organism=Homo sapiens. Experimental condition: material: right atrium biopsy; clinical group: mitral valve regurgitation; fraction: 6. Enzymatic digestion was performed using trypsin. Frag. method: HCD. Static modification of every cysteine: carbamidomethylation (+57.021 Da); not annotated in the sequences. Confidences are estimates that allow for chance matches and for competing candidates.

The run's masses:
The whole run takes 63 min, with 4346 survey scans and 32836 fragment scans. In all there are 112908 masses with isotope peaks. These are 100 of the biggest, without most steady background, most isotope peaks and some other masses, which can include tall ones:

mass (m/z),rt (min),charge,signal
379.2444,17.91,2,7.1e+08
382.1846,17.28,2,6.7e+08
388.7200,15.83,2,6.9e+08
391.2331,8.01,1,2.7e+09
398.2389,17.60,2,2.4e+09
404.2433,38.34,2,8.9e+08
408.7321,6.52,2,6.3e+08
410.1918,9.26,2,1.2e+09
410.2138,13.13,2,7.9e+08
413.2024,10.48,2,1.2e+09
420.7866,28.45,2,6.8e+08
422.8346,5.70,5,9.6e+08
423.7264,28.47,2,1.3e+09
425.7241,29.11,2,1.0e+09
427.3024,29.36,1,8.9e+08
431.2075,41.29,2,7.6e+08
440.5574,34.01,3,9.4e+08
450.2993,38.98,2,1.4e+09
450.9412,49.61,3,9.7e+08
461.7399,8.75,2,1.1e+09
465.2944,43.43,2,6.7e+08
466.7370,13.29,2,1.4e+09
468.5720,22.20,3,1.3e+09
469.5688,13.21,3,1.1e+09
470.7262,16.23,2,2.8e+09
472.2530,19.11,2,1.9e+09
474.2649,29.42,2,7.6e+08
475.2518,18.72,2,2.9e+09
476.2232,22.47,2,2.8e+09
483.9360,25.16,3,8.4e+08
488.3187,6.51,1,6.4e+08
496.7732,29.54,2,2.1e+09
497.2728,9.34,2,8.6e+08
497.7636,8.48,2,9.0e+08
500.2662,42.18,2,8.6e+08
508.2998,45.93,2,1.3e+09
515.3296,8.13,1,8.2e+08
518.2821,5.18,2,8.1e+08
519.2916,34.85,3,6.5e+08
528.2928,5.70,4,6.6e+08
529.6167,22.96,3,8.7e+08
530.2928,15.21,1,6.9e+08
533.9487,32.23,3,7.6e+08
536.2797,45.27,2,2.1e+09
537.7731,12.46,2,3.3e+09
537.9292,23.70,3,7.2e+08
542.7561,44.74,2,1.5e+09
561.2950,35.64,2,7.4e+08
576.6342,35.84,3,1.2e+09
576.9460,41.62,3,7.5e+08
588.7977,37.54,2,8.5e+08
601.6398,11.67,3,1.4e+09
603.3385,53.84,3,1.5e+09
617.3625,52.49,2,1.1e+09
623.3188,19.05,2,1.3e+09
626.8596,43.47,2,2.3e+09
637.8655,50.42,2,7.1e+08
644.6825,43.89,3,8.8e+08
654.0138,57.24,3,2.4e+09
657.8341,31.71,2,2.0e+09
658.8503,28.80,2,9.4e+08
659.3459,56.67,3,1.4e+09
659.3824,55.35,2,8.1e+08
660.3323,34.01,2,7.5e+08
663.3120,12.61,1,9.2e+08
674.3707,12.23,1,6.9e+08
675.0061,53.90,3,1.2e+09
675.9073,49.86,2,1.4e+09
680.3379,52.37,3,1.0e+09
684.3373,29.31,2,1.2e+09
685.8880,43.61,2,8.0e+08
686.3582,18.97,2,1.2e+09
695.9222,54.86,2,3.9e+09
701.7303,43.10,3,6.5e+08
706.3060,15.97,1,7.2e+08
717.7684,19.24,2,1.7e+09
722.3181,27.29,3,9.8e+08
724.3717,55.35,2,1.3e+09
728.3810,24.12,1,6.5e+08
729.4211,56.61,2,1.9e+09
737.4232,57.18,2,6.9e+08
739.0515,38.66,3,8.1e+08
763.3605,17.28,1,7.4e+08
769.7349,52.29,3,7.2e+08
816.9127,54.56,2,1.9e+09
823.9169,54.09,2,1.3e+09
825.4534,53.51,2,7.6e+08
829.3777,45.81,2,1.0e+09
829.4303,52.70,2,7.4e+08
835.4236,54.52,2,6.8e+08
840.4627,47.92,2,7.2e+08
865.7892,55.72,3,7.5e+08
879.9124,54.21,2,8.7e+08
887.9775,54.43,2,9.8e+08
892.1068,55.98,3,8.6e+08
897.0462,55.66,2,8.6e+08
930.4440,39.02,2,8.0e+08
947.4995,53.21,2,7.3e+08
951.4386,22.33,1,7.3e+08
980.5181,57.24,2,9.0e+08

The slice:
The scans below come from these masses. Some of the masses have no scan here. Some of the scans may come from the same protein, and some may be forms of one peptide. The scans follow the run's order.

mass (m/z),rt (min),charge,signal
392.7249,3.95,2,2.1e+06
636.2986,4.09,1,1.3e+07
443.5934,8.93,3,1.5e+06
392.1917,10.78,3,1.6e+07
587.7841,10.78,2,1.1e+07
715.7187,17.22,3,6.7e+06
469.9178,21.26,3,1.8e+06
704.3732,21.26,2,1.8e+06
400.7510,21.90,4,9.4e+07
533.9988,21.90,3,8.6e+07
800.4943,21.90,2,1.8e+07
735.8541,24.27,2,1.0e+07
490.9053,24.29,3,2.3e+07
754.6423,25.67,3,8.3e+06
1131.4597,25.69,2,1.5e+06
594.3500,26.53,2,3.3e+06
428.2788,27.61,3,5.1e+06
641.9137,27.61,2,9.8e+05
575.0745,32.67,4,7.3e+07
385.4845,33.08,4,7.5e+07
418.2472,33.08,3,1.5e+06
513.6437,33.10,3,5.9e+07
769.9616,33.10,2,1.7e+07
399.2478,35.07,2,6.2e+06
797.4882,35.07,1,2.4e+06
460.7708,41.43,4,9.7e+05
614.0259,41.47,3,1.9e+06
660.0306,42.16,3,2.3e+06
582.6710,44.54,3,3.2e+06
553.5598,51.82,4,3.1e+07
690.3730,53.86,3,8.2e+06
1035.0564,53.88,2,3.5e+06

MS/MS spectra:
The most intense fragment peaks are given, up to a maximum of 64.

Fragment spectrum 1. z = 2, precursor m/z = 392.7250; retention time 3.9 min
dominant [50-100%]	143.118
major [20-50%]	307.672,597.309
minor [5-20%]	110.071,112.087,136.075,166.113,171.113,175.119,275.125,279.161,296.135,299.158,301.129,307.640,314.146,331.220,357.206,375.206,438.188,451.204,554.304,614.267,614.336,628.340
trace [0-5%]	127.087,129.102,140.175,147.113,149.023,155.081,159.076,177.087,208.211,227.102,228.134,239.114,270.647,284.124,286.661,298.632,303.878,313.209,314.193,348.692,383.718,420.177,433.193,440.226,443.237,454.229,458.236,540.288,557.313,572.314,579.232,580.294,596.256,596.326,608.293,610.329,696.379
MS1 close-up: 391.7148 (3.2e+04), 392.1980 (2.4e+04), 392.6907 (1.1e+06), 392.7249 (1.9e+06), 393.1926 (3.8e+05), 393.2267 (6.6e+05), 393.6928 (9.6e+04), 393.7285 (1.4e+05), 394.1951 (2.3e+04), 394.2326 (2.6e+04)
Proposed peptides: {"AVGPERR": "near certain"}
Protein: 60 kDa lysophospholipase (ASPG, Q86U10)
Fragment assignments: a(2) (143.118), y(5)-NH3 (597.309), y(5)²⁺ (307.672), y(5) (614.336), y(1) (175.119), b(2) (171.113), y(6)²⁺ (357.206), y(5)-NH3²⁺ (299.158), y(2) (331.220), y(4)²⁺ (279.161), imm R-NH3 (112.087), b(6) (610.329), int. GPER (440.226), y(4)-NH3 (540.288), y(4)-NH3²⁺ (270.647), int. GPE (284.124), y(4) (557.313), y(6)-NH3²⁺ (348.692), b(5) (454.229), y(2)-H2O (313.209), precursor-H2O²⁺ (383.718), int. GP-CO (127.087), y(3)-NH3 (443.237), b(3) (228.134), y(6)-NH3 (696.379), y(2)-NH3 (314.193), y(5)-H2O (596.326), int. GP (155.081), int. PE (227.102)

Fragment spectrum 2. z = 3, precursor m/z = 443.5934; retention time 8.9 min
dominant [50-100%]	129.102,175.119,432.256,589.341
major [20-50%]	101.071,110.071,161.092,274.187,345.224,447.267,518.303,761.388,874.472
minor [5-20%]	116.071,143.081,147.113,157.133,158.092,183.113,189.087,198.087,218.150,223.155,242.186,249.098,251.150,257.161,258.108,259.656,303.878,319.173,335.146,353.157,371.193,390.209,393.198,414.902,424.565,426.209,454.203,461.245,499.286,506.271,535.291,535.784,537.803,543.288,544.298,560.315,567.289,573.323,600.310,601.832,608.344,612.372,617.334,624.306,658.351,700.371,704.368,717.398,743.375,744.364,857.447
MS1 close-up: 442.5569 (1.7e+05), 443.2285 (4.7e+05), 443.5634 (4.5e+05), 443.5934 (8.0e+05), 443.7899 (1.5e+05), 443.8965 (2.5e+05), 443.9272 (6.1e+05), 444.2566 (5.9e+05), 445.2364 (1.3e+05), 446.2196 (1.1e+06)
Proposed peptides: {"LKQELQAAGSRK": "near certain"}
Protein: KN motif and ankyrin repeat domain-containing protein 1 (KANK1, Q14678)
Fragment assignments: y(1)-H2O (129.102), y(6) (589.341), y(5) (518.303), y(4) (447.267), imm Q (101.071), y(10)-NH3²⁺ (535.784), y(10)-H2O²⁺ (535.291), y(1) (147.113), y(5)²⁺ (259.656), y(7) (717.398), b(4) (499.286), y(10)²⁺ (544.298), y(7)-NH3 (700.371), int. QEL (371.193), y(11)²⁺ (608.344), b(2) (242.186), b(5) (612.372)
Likely co-fragmented peptide: TSQHLGSGQSAVR, 3+, precursor 443.23. Ions: y(1) (175.119), b(2) (189.087), y(2) (274.187), y(3) (345.224), y(4) (432.256), b(4) (454.203), y(5) (560.315), b(5) (567.289), y(6) (617.334), b(6) (624.306), y(7) (704.368), y(8) (761.388), y(9) (874.472)

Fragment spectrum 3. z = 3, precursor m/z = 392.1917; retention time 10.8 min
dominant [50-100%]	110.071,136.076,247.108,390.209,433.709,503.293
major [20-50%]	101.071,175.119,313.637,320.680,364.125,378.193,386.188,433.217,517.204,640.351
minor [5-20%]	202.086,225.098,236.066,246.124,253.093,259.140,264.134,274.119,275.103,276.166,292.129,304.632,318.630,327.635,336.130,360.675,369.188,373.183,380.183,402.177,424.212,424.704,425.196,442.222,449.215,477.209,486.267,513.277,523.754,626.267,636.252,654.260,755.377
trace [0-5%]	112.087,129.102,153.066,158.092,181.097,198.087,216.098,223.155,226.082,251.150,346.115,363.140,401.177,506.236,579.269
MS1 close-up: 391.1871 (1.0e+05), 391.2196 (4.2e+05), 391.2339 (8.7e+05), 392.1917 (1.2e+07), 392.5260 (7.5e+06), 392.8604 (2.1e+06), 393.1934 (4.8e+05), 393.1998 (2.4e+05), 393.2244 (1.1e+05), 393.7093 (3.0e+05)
Proposed peptides: {"QYQDHLNTR": "near certain"}
Protein: Spectrin beta chain, erythrocytic (SPTB, P11277)
Fragment assignments: y(4) (503.293), y(3) (390.209), imm Y (136.076), y(7)-NH3²⁺ (433.709), imm H (110.071), y(5)²⁺ (320.680), precursor-H2O³⁺ (386.188), b(4)-H2O (517.204), y(7)-H2O²⁺ (433.217), y(5) (640.351), y(6)²⁺ (378.193), y(1) (175.119), a(1) (101.071), y(2) (276.166), int. DH (253.093), b(5)-H2O²⁺ (327.635), y(6) (755.377), y(3)-NH3 (373.183), b(5)-H2O (654.260), b(2)-NH3 (275.103), b(2)-H2O (274.119), y(6)-H2O²⁺ (369.188), b(3)-H2O (402.177), int. DH-CO (225.098), y(8)²⁺ (523.754), y(4)-NH3 (486.267), y(2)-NH3 (259.140), a(2) (264.134), b(2) (292.129), y(7)²⁺ (442.222), y(1)-NH3 (158.092), int. NT-H2O (198.087), int. HL-CO (223.155), int. NT (216.098), imm R-NH3 (112.087), int. HL (251.150)

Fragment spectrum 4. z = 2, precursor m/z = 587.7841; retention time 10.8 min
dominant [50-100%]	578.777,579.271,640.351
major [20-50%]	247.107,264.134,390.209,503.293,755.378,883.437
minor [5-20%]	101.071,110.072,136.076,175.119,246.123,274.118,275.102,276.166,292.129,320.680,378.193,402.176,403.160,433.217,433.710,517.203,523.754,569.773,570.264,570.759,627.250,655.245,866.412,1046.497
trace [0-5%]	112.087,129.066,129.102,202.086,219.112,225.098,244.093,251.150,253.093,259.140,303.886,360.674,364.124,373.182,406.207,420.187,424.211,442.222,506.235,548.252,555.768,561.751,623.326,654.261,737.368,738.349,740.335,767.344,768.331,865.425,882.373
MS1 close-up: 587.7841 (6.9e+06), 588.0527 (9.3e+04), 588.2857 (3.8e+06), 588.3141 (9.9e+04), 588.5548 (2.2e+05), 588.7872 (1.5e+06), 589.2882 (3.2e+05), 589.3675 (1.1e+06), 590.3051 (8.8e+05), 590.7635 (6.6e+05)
The same neutral mass as scan 3, in a different charge state and at about the same time. Shared peaks include scan 3's y(3), y(4), y(5), y(5)²⁺, y(6), y(6)²⁺, y(7)²⁺ and y(8)²⁺.
Proposed peptides: {"QYQDHLNTR": "near certain"}
Protein: Spectrin beta chain, erythrocytic (SPTB, P11277)
Fragment assignments: precursor-NH3²⁺ (579.271), precursor-H2O²⁺ (578.777), y(5) (640.351), y(7) (883.437), y(6) (755.378), y(4) (503.293), y(3) (390.209), a(2) (264.134), a(1) (101.071), b(4)-H2O (517.203), b(2)-H2O (274.118), y(5)²⁺ (320.680), y(7)-NH3²⁺ (433.710), y(1) (175.119), y(8)²⁺ (523.754), b(5)-NH3 (655.245), imm H (110.072), imm Y (136.076), b(2) (292.129), y(8) (1046.497), y(7)-NH3 (866.412), y(7)-H2O²⁺ (433.217), y(2) (276.166), b(2)-NH3 (275.102), y(6)²⁺ (378.193), b(3)-H2O (402.176), b(3)-NH3 (403.160), b(6)-NH3 (768.331), b(7)-NH3 (882.373), y(3)-NH3 (373.182), y(7)²⁺ (442.222), y(5)-NH3 (623.326), y(7)-H2O (865.425), b(5)-H2O (654.261), int. DH-CO (225.098), int. QD (244.093), b(3) (420.187), int. DH (253.093), imm R-NH3 (112.087), b(6)-H2O (767.344), y(6)-H2O (737.368), int. HL (251.150), y(2)-NH3 (259.140), y(6)-NH3 (738.349)

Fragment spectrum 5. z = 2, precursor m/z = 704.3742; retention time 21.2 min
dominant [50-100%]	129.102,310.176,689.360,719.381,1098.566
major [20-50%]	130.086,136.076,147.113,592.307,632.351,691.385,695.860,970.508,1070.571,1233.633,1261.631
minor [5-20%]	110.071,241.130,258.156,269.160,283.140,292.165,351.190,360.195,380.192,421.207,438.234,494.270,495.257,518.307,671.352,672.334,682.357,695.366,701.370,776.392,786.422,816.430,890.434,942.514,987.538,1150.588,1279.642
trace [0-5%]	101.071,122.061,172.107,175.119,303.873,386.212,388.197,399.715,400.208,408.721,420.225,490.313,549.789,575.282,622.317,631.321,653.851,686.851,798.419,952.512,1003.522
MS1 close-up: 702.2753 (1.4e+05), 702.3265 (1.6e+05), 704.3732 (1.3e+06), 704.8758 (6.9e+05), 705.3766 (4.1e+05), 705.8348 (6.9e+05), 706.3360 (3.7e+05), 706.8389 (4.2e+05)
Proposed peptides: {"TRFINSPPGQYK": "near certain"}
Protein: Mitochondrial brown fat uncoupling protein 1 (UCP1, P25874)
Fragment assignments: b(10) (1098.566), b(6) (719.381), y(6) (689.360), y(2) (310.176), y(1)-H2O (129.102), y(1) (147.113), a(10) (1070.571), imm Y (136.076), b(9) (970.508), a(11) (1233.633), precursor-NH3²⁺ (695.860), b(5) (632.351), y(5) (592.307), b(11) (1261.631), a(6) (691.385), y(1)-NH3 (130.086), int. PPGQ (380.192), y(7) (776.392), b(6)-H2O (701.370), b(2) (258.156), b(4) (518.307), b(2)-NH3 (241.130), precursor-H2O²⁺ (695.366), y(10) (1150.588), y(8) (890.434), a(9) (942.514), y(4) (495.257), int. PGQ (283.140), y(3)-NH3 (421.207), b(6)²⁺ (360.195), y(2)-H2O (292.165), b(6)-H2O²⁺ (351.190), y(3) (438.234), b(7) (816.430), y(6)-NH3 (672.334), y(3)-H2O (420.225), y(11)²⁺ (653.851), b(7)²⁺ (408.721), imm Q (101.071), b(10)²⁺ (549.789), b(7)-NH3²⁺ (400.208), b(3)-NH3 (388.197), b(7)-H2O²⁺ (399.715), b(11)-H2O²⁺ (622.317), y(9) (1003.522), a(4) (490.313), b(11)²⁺ (631.321), y(5)-NH3 (575.282), b(7)-H2O (798.419)

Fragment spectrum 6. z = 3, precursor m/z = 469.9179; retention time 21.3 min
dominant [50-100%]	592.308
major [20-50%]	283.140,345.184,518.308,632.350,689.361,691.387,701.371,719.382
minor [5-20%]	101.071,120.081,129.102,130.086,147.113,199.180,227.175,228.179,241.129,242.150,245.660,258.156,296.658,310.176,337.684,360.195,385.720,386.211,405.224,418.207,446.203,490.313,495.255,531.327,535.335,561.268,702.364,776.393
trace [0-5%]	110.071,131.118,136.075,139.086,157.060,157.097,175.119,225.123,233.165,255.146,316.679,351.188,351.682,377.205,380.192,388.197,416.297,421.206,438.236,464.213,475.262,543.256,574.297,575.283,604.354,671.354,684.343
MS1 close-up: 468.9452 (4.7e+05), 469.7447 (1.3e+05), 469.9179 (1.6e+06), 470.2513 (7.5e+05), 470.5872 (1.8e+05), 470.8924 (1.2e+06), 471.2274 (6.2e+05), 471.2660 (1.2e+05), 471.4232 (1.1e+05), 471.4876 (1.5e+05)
Same neutral mass as scan 5, at another charge and at about the same time. Recurring here: that scan's b(6)²⁺, y(1), y(2), y(3), y(4), y(5), y(6) and y(7).
Proposed peptides: {"TRFINSPPGQYK": "near certain"}
Protein: Mitochondrial brown fat uncoupling protein 1 (UCP1, P25874)
Fragment assignments: y(5) (592.308), y(6) (689.361), b(5) (632.350), b(6) (719.382), a(6) (691.387), y(6)²⁺ (345.184), b(4) (518.308), int. PGQ (283.140), b(6)-H2O (701.371), y(1)-H2O (129.102), y(4) (495.255), b(3) (405.224), imm F (120.081), b(2)-NH3 (241.129), y(1) (147.113), a(4) (490.313), int. PGQY (446.203), y(2) (310.176), y(5)²⁺ (296.658), b(6)²⁺ (360.195), b(2) (258.156), imm Q (101.071), y(7) (776.393), y(1)-NH3 (130.086), imm Y (136.075), b(6)-NH3²⁺ (351.682), b(6)-H2O²⁺ (351.188), b(3)-NH3 (388.197), y(3)-NH3 (421.206), a(5) (604.354), int. PPGQ (380.192), int. PPGQY (543.256), y(3) (438.236), y(5)-NH3 (575.283), b(5)²⁺ (316.679)

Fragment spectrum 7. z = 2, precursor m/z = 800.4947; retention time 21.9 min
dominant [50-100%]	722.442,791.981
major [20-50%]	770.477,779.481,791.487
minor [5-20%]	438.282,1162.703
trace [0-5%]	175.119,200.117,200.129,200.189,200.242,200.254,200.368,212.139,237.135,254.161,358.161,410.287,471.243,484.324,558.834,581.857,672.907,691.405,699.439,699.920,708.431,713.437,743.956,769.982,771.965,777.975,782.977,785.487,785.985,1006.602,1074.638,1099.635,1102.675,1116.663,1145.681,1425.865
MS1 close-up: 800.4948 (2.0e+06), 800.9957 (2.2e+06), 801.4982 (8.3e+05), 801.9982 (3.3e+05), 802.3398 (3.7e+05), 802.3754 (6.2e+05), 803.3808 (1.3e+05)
Proposed peptides: {"IAPRPASGPIRPIVR": "very likely"}
Protein: Large ribosomal subunit protein eL13 (RPL13, P26373)
Fragment assignments: precursor-NH3²⁺ (791.981), precursor-H2O²⁺ (791.487), b(4) (438.282), y(11) (1162.703), b(14)²⁺ (713.437), y(4) (484.324), y(13)²⁺ (708.431), y(1) (175.119), y(13)-NH3²⁺ (699.920), int. PR (254.161), y(11)-NH3 (1145.681), b(11)²⁺ (558.834), b(11) (1116.663), y(11)²⁺ (581.857), b(14) (1425.865), b(11)-NH3 (1099.635), a(4) (410.287), y(14)²⁺ (743.956)

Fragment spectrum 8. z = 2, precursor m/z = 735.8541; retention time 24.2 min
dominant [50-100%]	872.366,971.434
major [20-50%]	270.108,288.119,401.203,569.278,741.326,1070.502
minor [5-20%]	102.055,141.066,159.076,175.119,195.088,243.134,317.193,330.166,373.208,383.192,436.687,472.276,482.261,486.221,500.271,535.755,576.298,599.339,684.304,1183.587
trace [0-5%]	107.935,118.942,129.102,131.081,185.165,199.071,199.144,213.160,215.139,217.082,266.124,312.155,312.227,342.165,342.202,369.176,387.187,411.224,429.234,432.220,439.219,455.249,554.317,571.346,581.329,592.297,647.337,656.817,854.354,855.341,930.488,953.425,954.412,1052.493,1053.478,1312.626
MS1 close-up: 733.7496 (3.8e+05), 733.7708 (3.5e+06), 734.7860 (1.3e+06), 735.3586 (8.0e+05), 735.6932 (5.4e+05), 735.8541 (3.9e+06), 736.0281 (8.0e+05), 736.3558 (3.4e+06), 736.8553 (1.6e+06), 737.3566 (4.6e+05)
Proposed peptides: {"ASELVVMGDHDAAR": "near certain"}
Protein: Myomesin-3 (MYOM3, Q5VTT5)
Fragment assignments: y(9) (971.434), y(8) (872.366), y(7) (741.326), y(10) (1070.502), b(4) (401.203), b(3) (288.119), y(5) (569.278), b(3)-H2O (270.108), b(5) (500.271), y(3) (317.193), y(9)²⁺ (486.221), b(2) (159.076), a(4) (373.208), int. SEL (330.166), a(5) (472.276), y(11) (1183.587), b(5)-H2O (482.261), y(10)²⁺ (535.755), y(6) (684.304), int. EL (243.134), b(2)-H2O (141.066), y(8)²⁺ (436.687), y(1) (175.119), b(6) (599.339), b(4)-H2O (383.192), imm E (102.055), int. SELV (429.234), y(11)²⁺ (592.297), int. LV (213.160), y(4) (432.220), int. SE (217.082), b(6)-H2O (581.329), y(9)-H2O (953.425), y(9)-NH3 (954.412), int. ELV (342.202), a(2) (131.081), int. LV-CO (185.165), int. SE-H2O (199.071), int. EL-CO (215.139), y(12)²⁺ (656.817), y(8)-H2O (854.354), int. SEL-H2O (312.155), y(8)-NH3 (855.341), y(12) (1312.626), y(10)-H2O (1052.493), y(10)-NH3 (1053.478), int. LVV (312.227), int. VV (199.144), a(6) (571.346)

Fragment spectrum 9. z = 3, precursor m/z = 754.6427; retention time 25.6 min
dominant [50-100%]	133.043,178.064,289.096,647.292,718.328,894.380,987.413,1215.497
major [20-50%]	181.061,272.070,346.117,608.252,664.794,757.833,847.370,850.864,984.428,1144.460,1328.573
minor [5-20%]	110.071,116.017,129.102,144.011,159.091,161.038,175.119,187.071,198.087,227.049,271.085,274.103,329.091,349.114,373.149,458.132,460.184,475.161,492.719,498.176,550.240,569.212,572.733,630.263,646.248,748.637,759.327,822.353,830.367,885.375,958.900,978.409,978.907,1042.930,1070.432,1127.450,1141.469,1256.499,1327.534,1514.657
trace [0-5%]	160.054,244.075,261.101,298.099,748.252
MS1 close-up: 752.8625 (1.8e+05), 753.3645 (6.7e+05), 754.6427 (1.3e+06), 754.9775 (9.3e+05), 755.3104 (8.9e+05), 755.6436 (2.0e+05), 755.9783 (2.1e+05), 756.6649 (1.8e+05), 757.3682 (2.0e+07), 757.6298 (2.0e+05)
Proposed peptides: {"CQGESGEWIACHEAPGGTCR": "near certain"}
Protein: Myomesin-3 (MYOM3, Q5VTT5)
Fragment assignments: y(6) (647.292), y(18)²⁺ (987.413), y(11) (1215.497), y(7) (718.328), y(16)²⁺ (894.380), a(1) (133.043), b(2) (289.096), y(8) (847.370), y(9) (984.428), y(10) (1144.460), y(15)²⁺ (850.864), y(11)²⁺ (608.252), y(13)²⁺ (757.833), b(2)-NH3 (272.070), b(3) (346.117), y(12) (1328.573), y(12)²⁺ (664.794), y(9)²⁺ (492.719), y(19)-NH3²⁺ (1042.930), imm H (110.071), imm W (159.091), y(17)²⁺ (958.900), b(3)-NH3 (329.091), precursor-H2O³⁺ (748.637), y(18)-NH3²⁺ (978.907), y(10)²⁺ (572.733), b(4) (475.161), b(2)-H2O (271.085), int. ACHE (498.176), int. GES (274.103), y(14)²⁺ (822.353), y(1) (175.119), b(4)-NH3 (458.132), int. GEW (373.149), y(5) (550.240), y(18)-H2O²⁺ (978.409), int. SGEW (460.184), y(16)-H2O²⁺ (885.375), y(13) (1514.657), int. GE (187.071), y(6)-NH3 (630.263), a(2) (261.101), b(7) (748.252)

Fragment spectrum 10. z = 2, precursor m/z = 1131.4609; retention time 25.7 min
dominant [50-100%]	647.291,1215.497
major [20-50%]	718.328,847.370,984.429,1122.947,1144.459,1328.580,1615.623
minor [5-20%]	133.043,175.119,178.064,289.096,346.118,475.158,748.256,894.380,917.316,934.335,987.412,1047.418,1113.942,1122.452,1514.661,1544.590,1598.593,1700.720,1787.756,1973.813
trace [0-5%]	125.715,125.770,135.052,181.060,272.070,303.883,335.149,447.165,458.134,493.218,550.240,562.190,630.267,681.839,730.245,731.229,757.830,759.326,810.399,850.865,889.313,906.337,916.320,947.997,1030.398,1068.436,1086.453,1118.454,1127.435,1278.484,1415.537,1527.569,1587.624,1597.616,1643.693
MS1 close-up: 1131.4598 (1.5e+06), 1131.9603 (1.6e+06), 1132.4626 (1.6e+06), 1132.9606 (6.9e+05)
Same neutral mass as scan 9, at another charge and at about the same time. Shared peaks include scan 9's y(10), y(11), y(12), y(13), y(13)²⁺, y(15)²⁺, y(16)²⁺ and y(18)²⁺.
Proposed peptides: {"CQGESGEWIACHEAPGGTCR": "near certain"}
Protein: Myomesin-3 (MYOM3, Q5VTT5)
Fragment assignments: y(6) (647.291), y(11) (1215.497), y(7) (718.328), precursor-NH3²⁺ (1122.947), y(10) (1144.459), y(9) (984.429), y(12) (1328.580), y(8) (847.370), b(14) (1615.623), y(13) (1514.661), b(13) (1544.590), b(2) (289.096), precursor-H2O²⁺ (1122.452), b(4) (475.158), y(16) (1787.756), y(18)²⁺ (987.412), b(7) (748.256), y(15) (1700.720), b(8) (934.335), b(9) (1047.418), y(16)²⁺ (894.380), b(3) (346.118), b(14)-NH3 (1598.593), y(1) (175.119), y(18) (1973.813), a(1) (133.043), a(8) (906.337), y(5) (550.240), y(15)²⁺ (850.865), b(12) (1415.537), y(13)²⁺ (757.830), y(6)-NH3 (630.267), b(7)-H2O (730.245), b(7)-NH3 (731.229), b(10) (1118.454), b(9)-NH3 (1030.398), b(11) (1278.484), y(14) (1643.693), a(14) (1587.624), b(4)-NH3 (458.134), b(8)-H2O (916.320), a(4) (447.165), b(2)-NH3 (272.070), y(2) (335.149), y(4) (493.218), y(10)-NH3 (1127.435), b(13)-NH3 (1527.569), b(5) (562.190), b(14)-H2O (1597.616)

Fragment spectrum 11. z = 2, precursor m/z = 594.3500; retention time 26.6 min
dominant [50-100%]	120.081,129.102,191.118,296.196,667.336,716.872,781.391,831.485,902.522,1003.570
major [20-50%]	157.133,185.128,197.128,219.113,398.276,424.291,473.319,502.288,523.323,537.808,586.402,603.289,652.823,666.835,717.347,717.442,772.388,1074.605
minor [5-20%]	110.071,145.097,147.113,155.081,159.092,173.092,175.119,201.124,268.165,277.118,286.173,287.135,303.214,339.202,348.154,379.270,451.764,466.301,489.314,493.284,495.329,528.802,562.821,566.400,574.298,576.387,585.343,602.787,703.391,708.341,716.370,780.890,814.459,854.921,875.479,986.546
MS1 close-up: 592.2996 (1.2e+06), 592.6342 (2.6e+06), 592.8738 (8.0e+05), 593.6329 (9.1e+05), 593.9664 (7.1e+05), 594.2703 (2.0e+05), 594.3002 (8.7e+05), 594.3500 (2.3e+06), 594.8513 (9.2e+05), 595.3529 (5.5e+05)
Proposed peptides: {"IATANMLGIRK": "near certain"}
Protein: Large ribosomal subunit protein uL16m (MRPL16, Q9NX20)
Fragment assignments: y(9) (1003.570), y(7) (831.485), y(1)-H2O (129.102), y(8) (902.522), y(5) (586.402), y(4) (473.319), b(2) (185.128), a(2) (157.133), y(10) (1074.605), y(9)²⁺ (502.288), y(10)²⁺ (537.808), y(6) (717.442), y(1) (147.113), b(3) (286.173), b(3)-H2O (268.165), y(10)-H2O²⁺ (528.802), int. TAN (287.135), precursor-H2O²⁺ (585.343), y(9)-NH3 (986.546), y(2) (303.214), y(9)-H2O²⁺ (493.284), b(4)-H2O (339.202), y(7)-NH3 (814.459), y(8)²⁺ (451.764)

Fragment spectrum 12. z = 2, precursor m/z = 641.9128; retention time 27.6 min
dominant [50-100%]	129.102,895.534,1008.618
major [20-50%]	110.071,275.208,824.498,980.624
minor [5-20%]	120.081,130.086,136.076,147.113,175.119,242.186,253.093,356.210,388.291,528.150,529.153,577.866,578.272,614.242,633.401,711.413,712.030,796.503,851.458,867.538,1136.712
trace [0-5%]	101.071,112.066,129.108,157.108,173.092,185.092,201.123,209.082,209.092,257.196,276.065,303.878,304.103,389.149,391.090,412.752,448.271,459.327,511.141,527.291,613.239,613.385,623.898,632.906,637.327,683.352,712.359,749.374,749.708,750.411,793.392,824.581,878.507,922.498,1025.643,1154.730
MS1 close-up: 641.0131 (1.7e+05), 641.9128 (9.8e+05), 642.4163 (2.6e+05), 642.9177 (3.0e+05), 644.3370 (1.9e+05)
Proposed peptides: {"RLQELALALKK": "near certain"}
Protein: Transmembrane protein 120A (TMEM120A, Q9BXJ8)
Fragment assignments: y(1)-H2O (129.102), b(9) (1008.618), b(8) (895.534), a(9) (980.624), b(7) (824.498), y(2) (275.208), y(1) (147.113), b(10) (1136.712), b(6) (711.413), int. LK (242.186), a(8) (867.538), y(1)-NH3 (130.086), precursor-NH3²⁺ (633.401), b(6)²⁺ (356.210), y(3) (388.291), a(7) (796.503), y(2)-H2O (257.196), precursor-H2O²⁺ (632.906), y(4) (459.327), b(4) (527.291), b(8)-NH3 (878.507), b(8)²⁺ (448.271), imm Q (101.071), b(7)²⁺ (412.752)

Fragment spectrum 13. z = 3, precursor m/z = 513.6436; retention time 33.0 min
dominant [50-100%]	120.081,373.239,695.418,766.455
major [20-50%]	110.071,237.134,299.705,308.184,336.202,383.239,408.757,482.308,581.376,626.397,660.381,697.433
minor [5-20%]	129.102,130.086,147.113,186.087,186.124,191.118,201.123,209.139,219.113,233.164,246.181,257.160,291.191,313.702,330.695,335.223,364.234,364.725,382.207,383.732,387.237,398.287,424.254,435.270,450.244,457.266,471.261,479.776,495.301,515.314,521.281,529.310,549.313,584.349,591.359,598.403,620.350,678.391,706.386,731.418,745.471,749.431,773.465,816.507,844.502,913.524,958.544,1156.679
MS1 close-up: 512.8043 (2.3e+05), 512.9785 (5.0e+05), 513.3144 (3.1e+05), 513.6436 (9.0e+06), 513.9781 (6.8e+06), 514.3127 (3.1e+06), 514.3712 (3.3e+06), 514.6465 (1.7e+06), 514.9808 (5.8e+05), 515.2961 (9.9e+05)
Proposed peptides: {"RKLDLFANVVHVK": "near certain"}
Protein: Isocitrate dehydrogenase [NAD] subunit beta, mitochondrial (IDH3B, O43837)
Fragment assignments: imm F (120.081), y(7) (766.455), y(6) (695.418), y(4) (482.308), y(3) (383.239), imm H (110.071), b(5) (626.397), int. VH (237.134), y(5) (581.376), int. VVH (336.202), b(6) (773.465), int. NVVH (450.244), y(2) (246.181), y(1) (147.113), y(8) (913.524), b(4)²⁺ (257.160), b(8) (958.544), b(4)-H2O (495.301), b(5)²⁺ (313.702), b(7) (844.502), y(1)-H2O (129.102), int. VH-CO (209.139), y(6)-NH3 (678.391), y(1)-NH3 (130.086), a(6) (745.471), b(9)²⁺ (529.310), b(10) (1156.679), y(7)-NH3 (749.431), int. FA-CO (191.118), b(8)²⁺ (479.776), int. FA (219.113), a(7) (816.507), int. AN (186.087), b(3) (398.287), a(5) (598.403), y(8)²⁺ (457.266), int. VVHV (435.270), b(8)-NH3²⁺ (471.261), y(7)²⁺ (383.732), y(5)²⁺ (291.191), b(6)²⁺ (387.237)

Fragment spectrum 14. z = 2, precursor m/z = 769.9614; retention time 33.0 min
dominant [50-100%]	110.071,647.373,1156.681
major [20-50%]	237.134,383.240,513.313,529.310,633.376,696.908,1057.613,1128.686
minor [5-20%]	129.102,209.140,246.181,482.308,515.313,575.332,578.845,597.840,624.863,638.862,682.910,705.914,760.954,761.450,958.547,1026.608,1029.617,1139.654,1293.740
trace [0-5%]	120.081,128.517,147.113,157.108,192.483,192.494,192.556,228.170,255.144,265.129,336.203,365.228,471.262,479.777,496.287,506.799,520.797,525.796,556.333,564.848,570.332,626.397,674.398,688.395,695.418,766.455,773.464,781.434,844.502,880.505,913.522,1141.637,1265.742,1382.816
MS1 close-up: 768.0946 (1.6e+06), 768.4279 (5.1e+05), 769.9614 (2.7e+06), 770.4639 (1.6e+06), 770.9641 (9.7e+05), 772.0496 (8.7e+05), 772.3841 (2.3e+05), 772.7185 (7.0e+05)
The same neutral mass as scan 13, at another charge and at about the same time. Shared peaks include scan 13's b(10), y(1), y(2), y(3), y(4), y(6), y(7) and y(8).
Proposed peptides: {"RKLDLFANVVHVK": "near certain"}
Protein: Isocitrate dehydrogenase [NAD] subunit beta, mitochondrial (IDH3B, O43837)
Fragment assignments: b(10) (1156.681), b(11)²⁺ (647.373), imm H (110.071), b(12)²⁺ (696.908), y(3) (383.240), a(10) (1128.686), b(4) (513.313), int. VH (237.134), b(9)²⁺ (529.310), b(9) (1057.613), precursor-NH3²⁺ (761.450), y(2) (246.181), y(9) (1026.608), a(9) (1029.617), b(11) (1293.740), y(12)-H2O²⁺ (682.910), int. VH-CO (209.140), b(10)²⁺ (578.845), y(4) (482.308), precursor-H2O²⁺ (760.954), b(8) (958.547), y(1)-H2O (129.102), b(11)-NH3²⁺ (638.862), b(10)-NH3 (1139.654), b(8)²⁺ (479.777), b(9)-NH3²⁺ (520.797), y(1) (147.113), b(8)-NH3²⁺ (471.262), int. VVH (336.203), imm F (120.081), b(12)-NH3²⁺ (688.395), b(7) (844.502), b(6) (773.464), a(11) (1265.742), b(10)-NH3²⁺ (570.332), y(12) (1382.816), y(7) (766.455), y(3)-H2O (365.228), b(4)-NH3 (496.287), y(10) (1141.637), b(5) (626.397), y(6) (695.418), y(8) (913.522), y(2)-H2O (228.170)

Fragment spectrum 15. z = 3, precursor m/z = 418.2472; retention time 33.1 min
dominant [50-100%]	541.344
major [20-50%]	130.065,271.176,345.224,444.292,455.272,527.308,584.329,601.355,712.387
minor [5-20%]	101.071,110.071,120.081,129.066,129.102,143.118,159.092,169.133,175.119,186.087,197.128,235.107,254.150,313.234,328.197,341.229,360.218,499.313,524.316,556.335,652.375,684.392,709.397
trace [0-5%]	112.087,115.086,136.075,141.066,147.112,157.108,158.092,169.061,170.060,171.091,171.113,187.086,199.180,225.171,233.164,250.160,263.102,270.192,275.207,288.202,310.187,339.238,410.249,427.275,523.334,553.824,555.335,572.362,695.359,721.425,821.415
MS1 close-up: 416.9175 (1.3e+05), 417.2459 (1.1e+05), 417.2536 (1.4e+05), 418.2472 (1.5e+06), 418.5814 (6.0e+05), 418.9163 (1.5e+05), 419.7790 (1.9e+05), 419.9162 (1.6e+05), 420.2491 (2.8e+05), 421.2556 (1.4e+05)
Proposed peptides: {"RLAWGQPVGLR": "near certain"}
Protein: Glutamine--tRNA ligase (QARS1, P47897)
Fragment assignments: y(5) (541.344), b(5) (584.329), y(3) (345.224), b(4) (527.308), b(6) (712.387), y(5)²⁺ (271.176), y(4) (444.292), b(3) (341.229), y(1) (175.119), a(6) (684.392), int. PV-CO (169.133), a(4) (499.313), imm W (159.092), imm Q (101.071), int. GL-CO (143.118), a(5) (556.335), y(7)-NH3 (709.397), a(3) (313.234), int. GQ (186.087), y(6)-NH3 (652.375), y(3)-NH3 (328.197), y(5)-NH3 (524.316), int. PVG (254.150), int. PV (197.128), y(1)-NH3 (158.092), b(2) (270.192), int. GL (171.113), b(6)-NH3 (695.359), imm R-NH3 (112.087), y(1)-H2O (157.108), y(2) (288.202)

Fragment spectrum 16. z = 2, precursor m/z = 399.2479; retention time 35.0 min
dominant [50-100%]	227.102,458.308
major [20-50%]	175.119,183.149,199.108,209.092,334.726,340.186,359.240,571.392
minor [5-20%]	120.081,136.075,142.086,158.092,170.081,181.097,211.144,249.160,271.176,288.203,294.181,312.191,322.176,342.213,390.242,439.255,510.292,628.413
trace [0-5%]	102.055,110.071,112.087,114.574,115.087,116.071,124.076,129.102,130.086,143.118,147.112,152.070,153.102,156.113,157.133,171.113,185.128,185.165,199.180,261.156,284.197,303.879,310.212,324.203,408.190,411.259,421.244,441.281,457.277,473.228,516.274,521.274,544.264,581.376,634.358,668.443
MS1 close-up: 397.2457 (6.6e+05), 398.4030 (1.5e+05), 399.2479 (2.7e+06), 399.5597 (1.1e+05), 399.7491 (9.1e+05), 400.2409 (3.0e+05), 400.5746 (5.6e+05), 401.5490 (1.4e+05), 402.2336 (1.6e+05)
Proposed peptides: {"[Acetyl]-SPLLGLR": "near certain"}
Protein: Aquaporin-11 (AQP11, Q8NBQ7)
Fragment assignments: y(4) (458.308), b(2) (227.102), y(5) (571.392), a(2) (199.108), y(6)²⁺ (334.726), y(1) (175.119), b(2)-H2O (209.092), int. PL-CO (183.149), b(3) (340.186), a(3) (312.191), b(5) (510.292), y(2)-NH3 (271.176), y(1)-NH3 (158.092), y(2) (288.203), b(3)-H2O (322.176), int. PL (211.144), precursor-H2O²⁺ (390.242), y(4)-NH3 (441.281), y(6) (668.443), int. LLG (284.197), int. LG (171.113), imm R-NH3 (112.087), a(1) (102.055), int. LG-CO (143.118)

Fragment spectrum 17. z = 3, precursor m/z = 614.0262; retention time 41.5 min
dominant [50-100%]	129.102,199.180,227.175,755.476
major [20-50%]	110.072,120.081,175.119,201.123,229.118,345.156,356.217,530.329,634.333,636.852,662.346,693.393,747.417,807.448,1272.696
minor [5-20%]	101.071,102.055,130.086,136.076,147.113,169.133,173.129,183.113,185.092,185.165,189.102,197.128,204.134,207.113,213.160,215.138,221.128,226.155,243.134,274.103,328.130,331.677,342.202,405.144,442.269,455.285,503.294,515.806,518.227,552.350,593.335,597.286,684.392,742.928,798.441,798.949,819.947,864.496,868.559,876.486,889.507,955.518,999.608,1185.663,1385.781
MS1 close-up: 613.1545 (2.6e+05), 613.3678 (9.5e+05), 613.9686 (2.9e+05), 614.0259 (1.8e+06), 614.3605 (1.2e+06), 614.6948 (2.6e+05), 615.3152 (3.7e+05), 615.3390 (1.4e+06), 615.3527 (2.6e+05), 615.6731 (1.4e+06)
Proposed peptides: {"LLEVLSGEMLPKPTKGK": "near certain"}
Protein: Spectrin beta chain, erythrocytic (SPTB, P11277)
Fragment assignments: a(2) (199.180), y(7) (755.476), y(1)-H2O (129.102), b(2) (227.175), y(13)²⁺ (693.393), y(12)²⁺ (636.852), y(5) (530.329), y(15)²⁺ (807.448), y(12) (1272.696), b(3) (356.217), int. LS (201.123), int. EV (229.118), int. LS-CO (173.129), y(14)²⁺ (742.928), int. PK (226.155), int. LE (243.134), y(9) (999.608), y(8) (868.559), y(11) (1185.663), y(11)²⁺ (593.335), y(2) (204.134), int. LEV (342.202), y(1) (147.113), imm E (102.055), int. VL (213.160), y(15)-H2O²⁺ iso1 (798.949), int. SGE (274.103), b(4) (455.285), y(15)-H2O²⁺ (798.441), int. PKPTK (552.350), int. VL-CO (185.165), int. SGEM (405.144), y(13)-H2O²⁺ (684.392), y(1)-NH3 (130.086), y(13) (1385.781), int. LE-CO (215.138), int. LS-H2O (183.113)

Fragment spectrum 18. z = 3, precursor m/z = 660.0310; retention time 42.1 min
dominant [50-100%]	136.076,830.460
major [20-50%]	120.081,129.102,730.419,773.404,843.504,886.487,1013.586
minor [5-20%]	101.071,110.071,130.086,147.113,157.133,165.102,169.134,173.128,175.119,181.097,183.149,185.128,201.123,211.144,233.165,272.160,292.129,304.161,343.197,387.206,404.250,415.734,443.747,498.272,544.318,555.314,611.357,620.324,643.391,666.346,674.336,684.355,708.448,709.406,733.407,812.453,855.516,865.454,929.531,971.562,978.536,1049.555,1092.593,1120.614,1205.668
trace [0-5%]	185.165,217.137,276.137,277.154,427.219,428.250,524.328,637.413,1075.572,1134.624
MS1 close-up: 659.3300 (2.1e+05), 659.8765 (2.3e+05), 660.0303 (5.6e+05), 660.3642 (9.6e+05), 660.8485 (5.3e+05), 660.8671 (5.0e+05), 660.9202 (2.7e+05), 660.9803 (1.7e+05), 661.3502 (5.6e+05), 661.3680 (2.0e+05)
Proposed peptides: {"M[Oxidation]KPLMGVIYVPLTDKEK": "very likely", "MKPLM[Oxidation]GVIYVPLTDKEK": "long shot"}
The doubt is over which residue is modified.
Protein: Protein-L-isoaspartate(D-aspartate) O-methyltransferase (PCMT1, P22061)
Fragment assignments (best match): y(7) (830.460), imm Y (136.076), b(7) (773.404), b(8) (886.487), y(1)-H2O (129.102), y(7)²⁺ (415.734), b(9) (1049.555), y(9) (1092.593), y(8) (929.531), y(5) (620.324), int. PL-CO (183.149), y(1) (147.113), b(6) (674.336), int. PL (211.144), b(7)²⁺ (387.206), int. PLTDK (555.314), y(3) (404.250), y(10) (1205.668), y(7)-H2O (812.453), int. PLTDKE (684.355), int. PLMGV (498.272), b(8)²⁺ (443.747), y(6) (733.407), int. PLMGVI (611.357), y(1)-NH3 (130.086), b(7)-CH4SO (709.406), int. PLTD (427.219), b(2) (276.137), y(9)-NH3 (1075.572), int. IY (277.154)

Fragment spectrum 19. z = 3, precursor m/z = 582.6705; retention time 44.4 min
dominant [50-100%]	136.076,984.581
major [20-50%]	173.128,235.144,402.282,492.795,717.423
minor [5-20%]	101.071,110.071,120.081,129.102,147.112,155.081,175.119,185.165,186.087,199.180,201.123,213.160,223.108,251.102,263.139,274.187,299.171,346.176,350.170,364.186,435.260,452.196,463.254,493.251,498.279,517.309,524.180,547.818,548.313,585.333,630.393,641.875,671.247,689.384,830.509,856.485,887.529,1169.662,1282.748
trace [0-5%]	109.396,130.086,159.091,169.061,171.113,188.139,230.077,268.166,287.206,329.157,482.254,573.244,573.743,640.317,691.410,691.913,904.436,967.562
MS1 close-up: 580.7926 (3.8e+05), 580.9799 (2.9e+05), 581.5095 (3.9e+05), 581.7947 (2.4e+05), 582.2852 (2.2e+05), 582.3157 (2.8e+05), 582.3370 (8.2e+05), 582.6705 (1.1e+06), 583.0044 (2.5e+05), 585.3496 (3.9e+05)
Proposed peptides: {"LSYVLGQPGLSLDVRK selected as M+1": "near certain"}
Protein: 60 kDa lysophospholipase (ASPG, Q86U10)
Fragment assignments: y(9) (984.581), imm Y (136.076), y(9)²⁺ (492.795), y(3) (402.282), y(6) (717.423), int. YV-CO (235.144), a(2) (173.128), b(3)-H2O (346.176), imm Q (101.071), b(2) (201.123), y(1)-H2O (129.102), y(8) (887.529), int. LGQ (299.171), y(11) (1169.662), int. YV (263.139), int. SY (251.102), y(12)²⁺ (641.875), int. SYV (350.170), int. VL (213.160), int. GQ (186.087), int. SY-CO (223.108), int. VL-CO (185.165), b(3) (364.186), y(5) (630.393), y(4) (517.309), y(10)-NH3²⁺ (548.313), y(12) (1282.748), y(8)-H2O²⁺ (435.260), int. PG (155.081), b(4) (463.254), y(11)²⁺ (585.333), y(10)-H2O²⁺ (547.818), y(7) (830.509), y(1) (147.112), y(13)²⁺ iso1 (691.913), int. LG (171.113), y(9)-NH3 (967.562), int. PGL (268.166), y(1)-NH3 (130.086), y(13)²⁺ (691.410)

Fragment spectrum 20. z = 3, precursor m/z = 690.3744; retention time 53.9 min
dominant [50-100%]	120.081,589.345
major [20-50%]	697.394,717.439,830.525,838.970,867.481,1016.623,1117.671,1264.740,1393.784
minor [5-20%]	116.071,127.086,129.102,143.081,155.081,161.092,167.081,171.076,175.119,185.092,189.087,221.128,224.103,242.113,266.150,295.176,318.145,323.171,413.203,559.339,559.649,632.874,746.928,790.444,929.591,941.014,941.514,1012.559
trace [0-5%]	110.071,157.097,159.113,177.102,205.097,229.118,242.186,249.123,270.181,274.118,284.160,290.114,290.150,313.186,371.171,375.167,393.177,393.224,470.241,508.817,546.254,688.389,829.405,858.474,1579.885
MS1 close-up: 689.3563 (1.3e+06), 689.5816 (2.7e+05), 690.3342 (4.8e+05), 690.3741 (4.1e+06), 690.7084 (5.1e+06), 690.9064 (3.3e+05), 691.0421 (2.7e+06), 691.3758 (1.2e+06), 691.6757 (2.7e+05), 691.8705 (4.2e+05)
Proposed peptides: {"STFGPSVEFTSVLKPVFAR": "near certain"}
Protein: Myomesin-3 (MYOM3, Q5VTT5)
Fragment assignments: imm F (120.081), y(5) (589.345), y(10) (1117.671), y(7) (830.525), y(9) (1016.623), y(11) (1264.740), y(6) (717.439), y(16)²⁺ (867.481), y(12) (1393.784), y(12)²⁺ (697.394), y(15)²⁺ (838.970), b(2) (189.087), a(2) (161.092), y(14)²⁺ (790.444), y(13)²⁺ (746.928), y(8) (929.591), b(3)-H2O (318.145), y(11)²⁺ (632.874), b(2)-H2O (171.076), int. PSVE (413.203), int. PS (185.092), y(1) (175.119), y(17)²⁺ iso1 (941.514), int. GP-CO (127.086), int. TF-CO (221.128), int. GPS (242.113), int. PSV-H2O (266.150), y(5)²⁺ (295.176), int. GPS-H2O (224.103), int. GP (155.081), y(17)²⁺ (941.014), y(10)²⁺ (559.339), int. PS-H2O (167.081), y(12)-H2O²⁺ (688.389), int. FG (205.097), int. TF (249.123), int. PS-CO (157.097), b(4) (393.177), int. PSV (284.160), y(14) (1579.885), y(9)²⁺ (508.817), y(16)-H2O²⁺ (858.474), int. LK (242.186), y(3) (393.224), int. FG-CO (177.102), int. VE (229.118), b(4)-H2O (375.167)

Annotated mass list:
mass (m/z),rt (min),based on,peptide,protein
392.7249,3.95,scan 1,AVGPERR,ASPG
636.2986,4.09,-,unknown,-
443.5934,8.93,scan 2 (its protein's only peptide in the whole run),LKQELQAAGSRK,KANK1 (rests on one peptide)
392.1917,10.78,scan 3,QYQDHLNTR,SPTB
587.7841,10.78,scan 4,QYQDHLNTR,SPTB
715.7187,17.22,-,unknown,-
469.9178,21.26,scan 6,TRFINSPPGQYK,UCP1
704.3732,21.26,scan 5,TRFINSPPGQYK,UCP1
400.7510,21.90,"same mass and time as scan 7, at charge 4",IAPRPASGPIRPIVR,RPL13
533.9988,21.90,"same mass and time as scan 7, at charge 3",IAPRPASGPIRPIVR,RPL13
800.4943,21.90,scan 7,IAPRPASGPIRPIVR,RPL13
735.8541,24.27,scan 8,ASELVVMGDHDAAR,MYOM3
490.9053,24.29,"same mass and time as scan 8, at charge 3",ASELVVMGDHDAAR,MYOM3
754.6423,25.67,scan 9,CQGESGEWIACHEAPGGTCR,MYOM3
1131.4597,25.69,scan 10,CQGESGEWIACHEAPGGTCR,MYOM3
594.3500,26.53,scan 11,IATANMLGIRK,MRPL16
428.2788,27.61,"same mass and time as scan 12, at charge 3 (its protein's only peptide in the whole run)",RLQELALALKK,TMEM120A (rests on one peptide)
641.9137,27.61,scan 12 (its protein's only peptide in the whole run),RLQELALALKK,TMEM120A (rests on one peptide)
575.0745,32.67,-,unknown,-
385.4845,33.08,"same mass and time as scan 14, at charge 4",RKLDLFANVVHVK,IDH3B
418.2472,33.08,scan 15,RLAWGQPVGLR,QARS1
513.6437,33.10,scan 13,RKLDLFANVVHVK,IDH3B
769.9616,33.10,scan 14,RKLDLFANVVHVK,IDH3B
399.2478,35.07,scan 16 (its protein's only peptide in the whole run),[Acetyl]-SPLLGLR,AQP11 (rests on one peptide)
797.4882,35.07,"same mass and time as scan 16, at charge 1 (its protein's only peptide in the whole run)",[Acetyl]-SPLLGLR,AQP11 (rests on one peptide)
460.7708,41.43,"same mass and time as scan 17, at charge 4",LLEVLSGEMLPKPTKGK,SPTB
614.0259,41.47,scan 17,LLEVLSGEMLPKPTKGK,SPTB
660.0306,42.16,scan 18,M[Oxidation]KPLMGVIYVPLTDKEK (site uncertain),PCMT1
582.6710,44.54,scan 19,LSYVLGQPGLSLDVRK selected as M+1,ASPG
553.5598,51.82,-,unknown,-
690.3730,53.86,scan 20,STFGPSVEFTSVLKPVFAR,MYOM3
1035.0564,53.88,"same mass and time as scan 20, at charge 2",STFGPSVEFTSVLKPVFAR,MYOM3

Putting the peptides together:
- Scans 1 and 19: 2 peptides of 60 kDa lysophospholipase (ASPG, Q86U10). These scans cover residues 4-10 and 334-349 of its 573 residues.
- Scans 3, 4 and 17: 2 peptides of Spectrin beta chain, erythrocytic (SPTB, P11277). These scans cover residues 91-107 and 927-935 of its 2137 residues.
- Scans 8, 9, 10 and 20: 3 peptides of Myomesin-3 (MYOM3, Q5VTT5). These scans cover residues 265-283, 412-431 and 461-474 of its 1437 residues.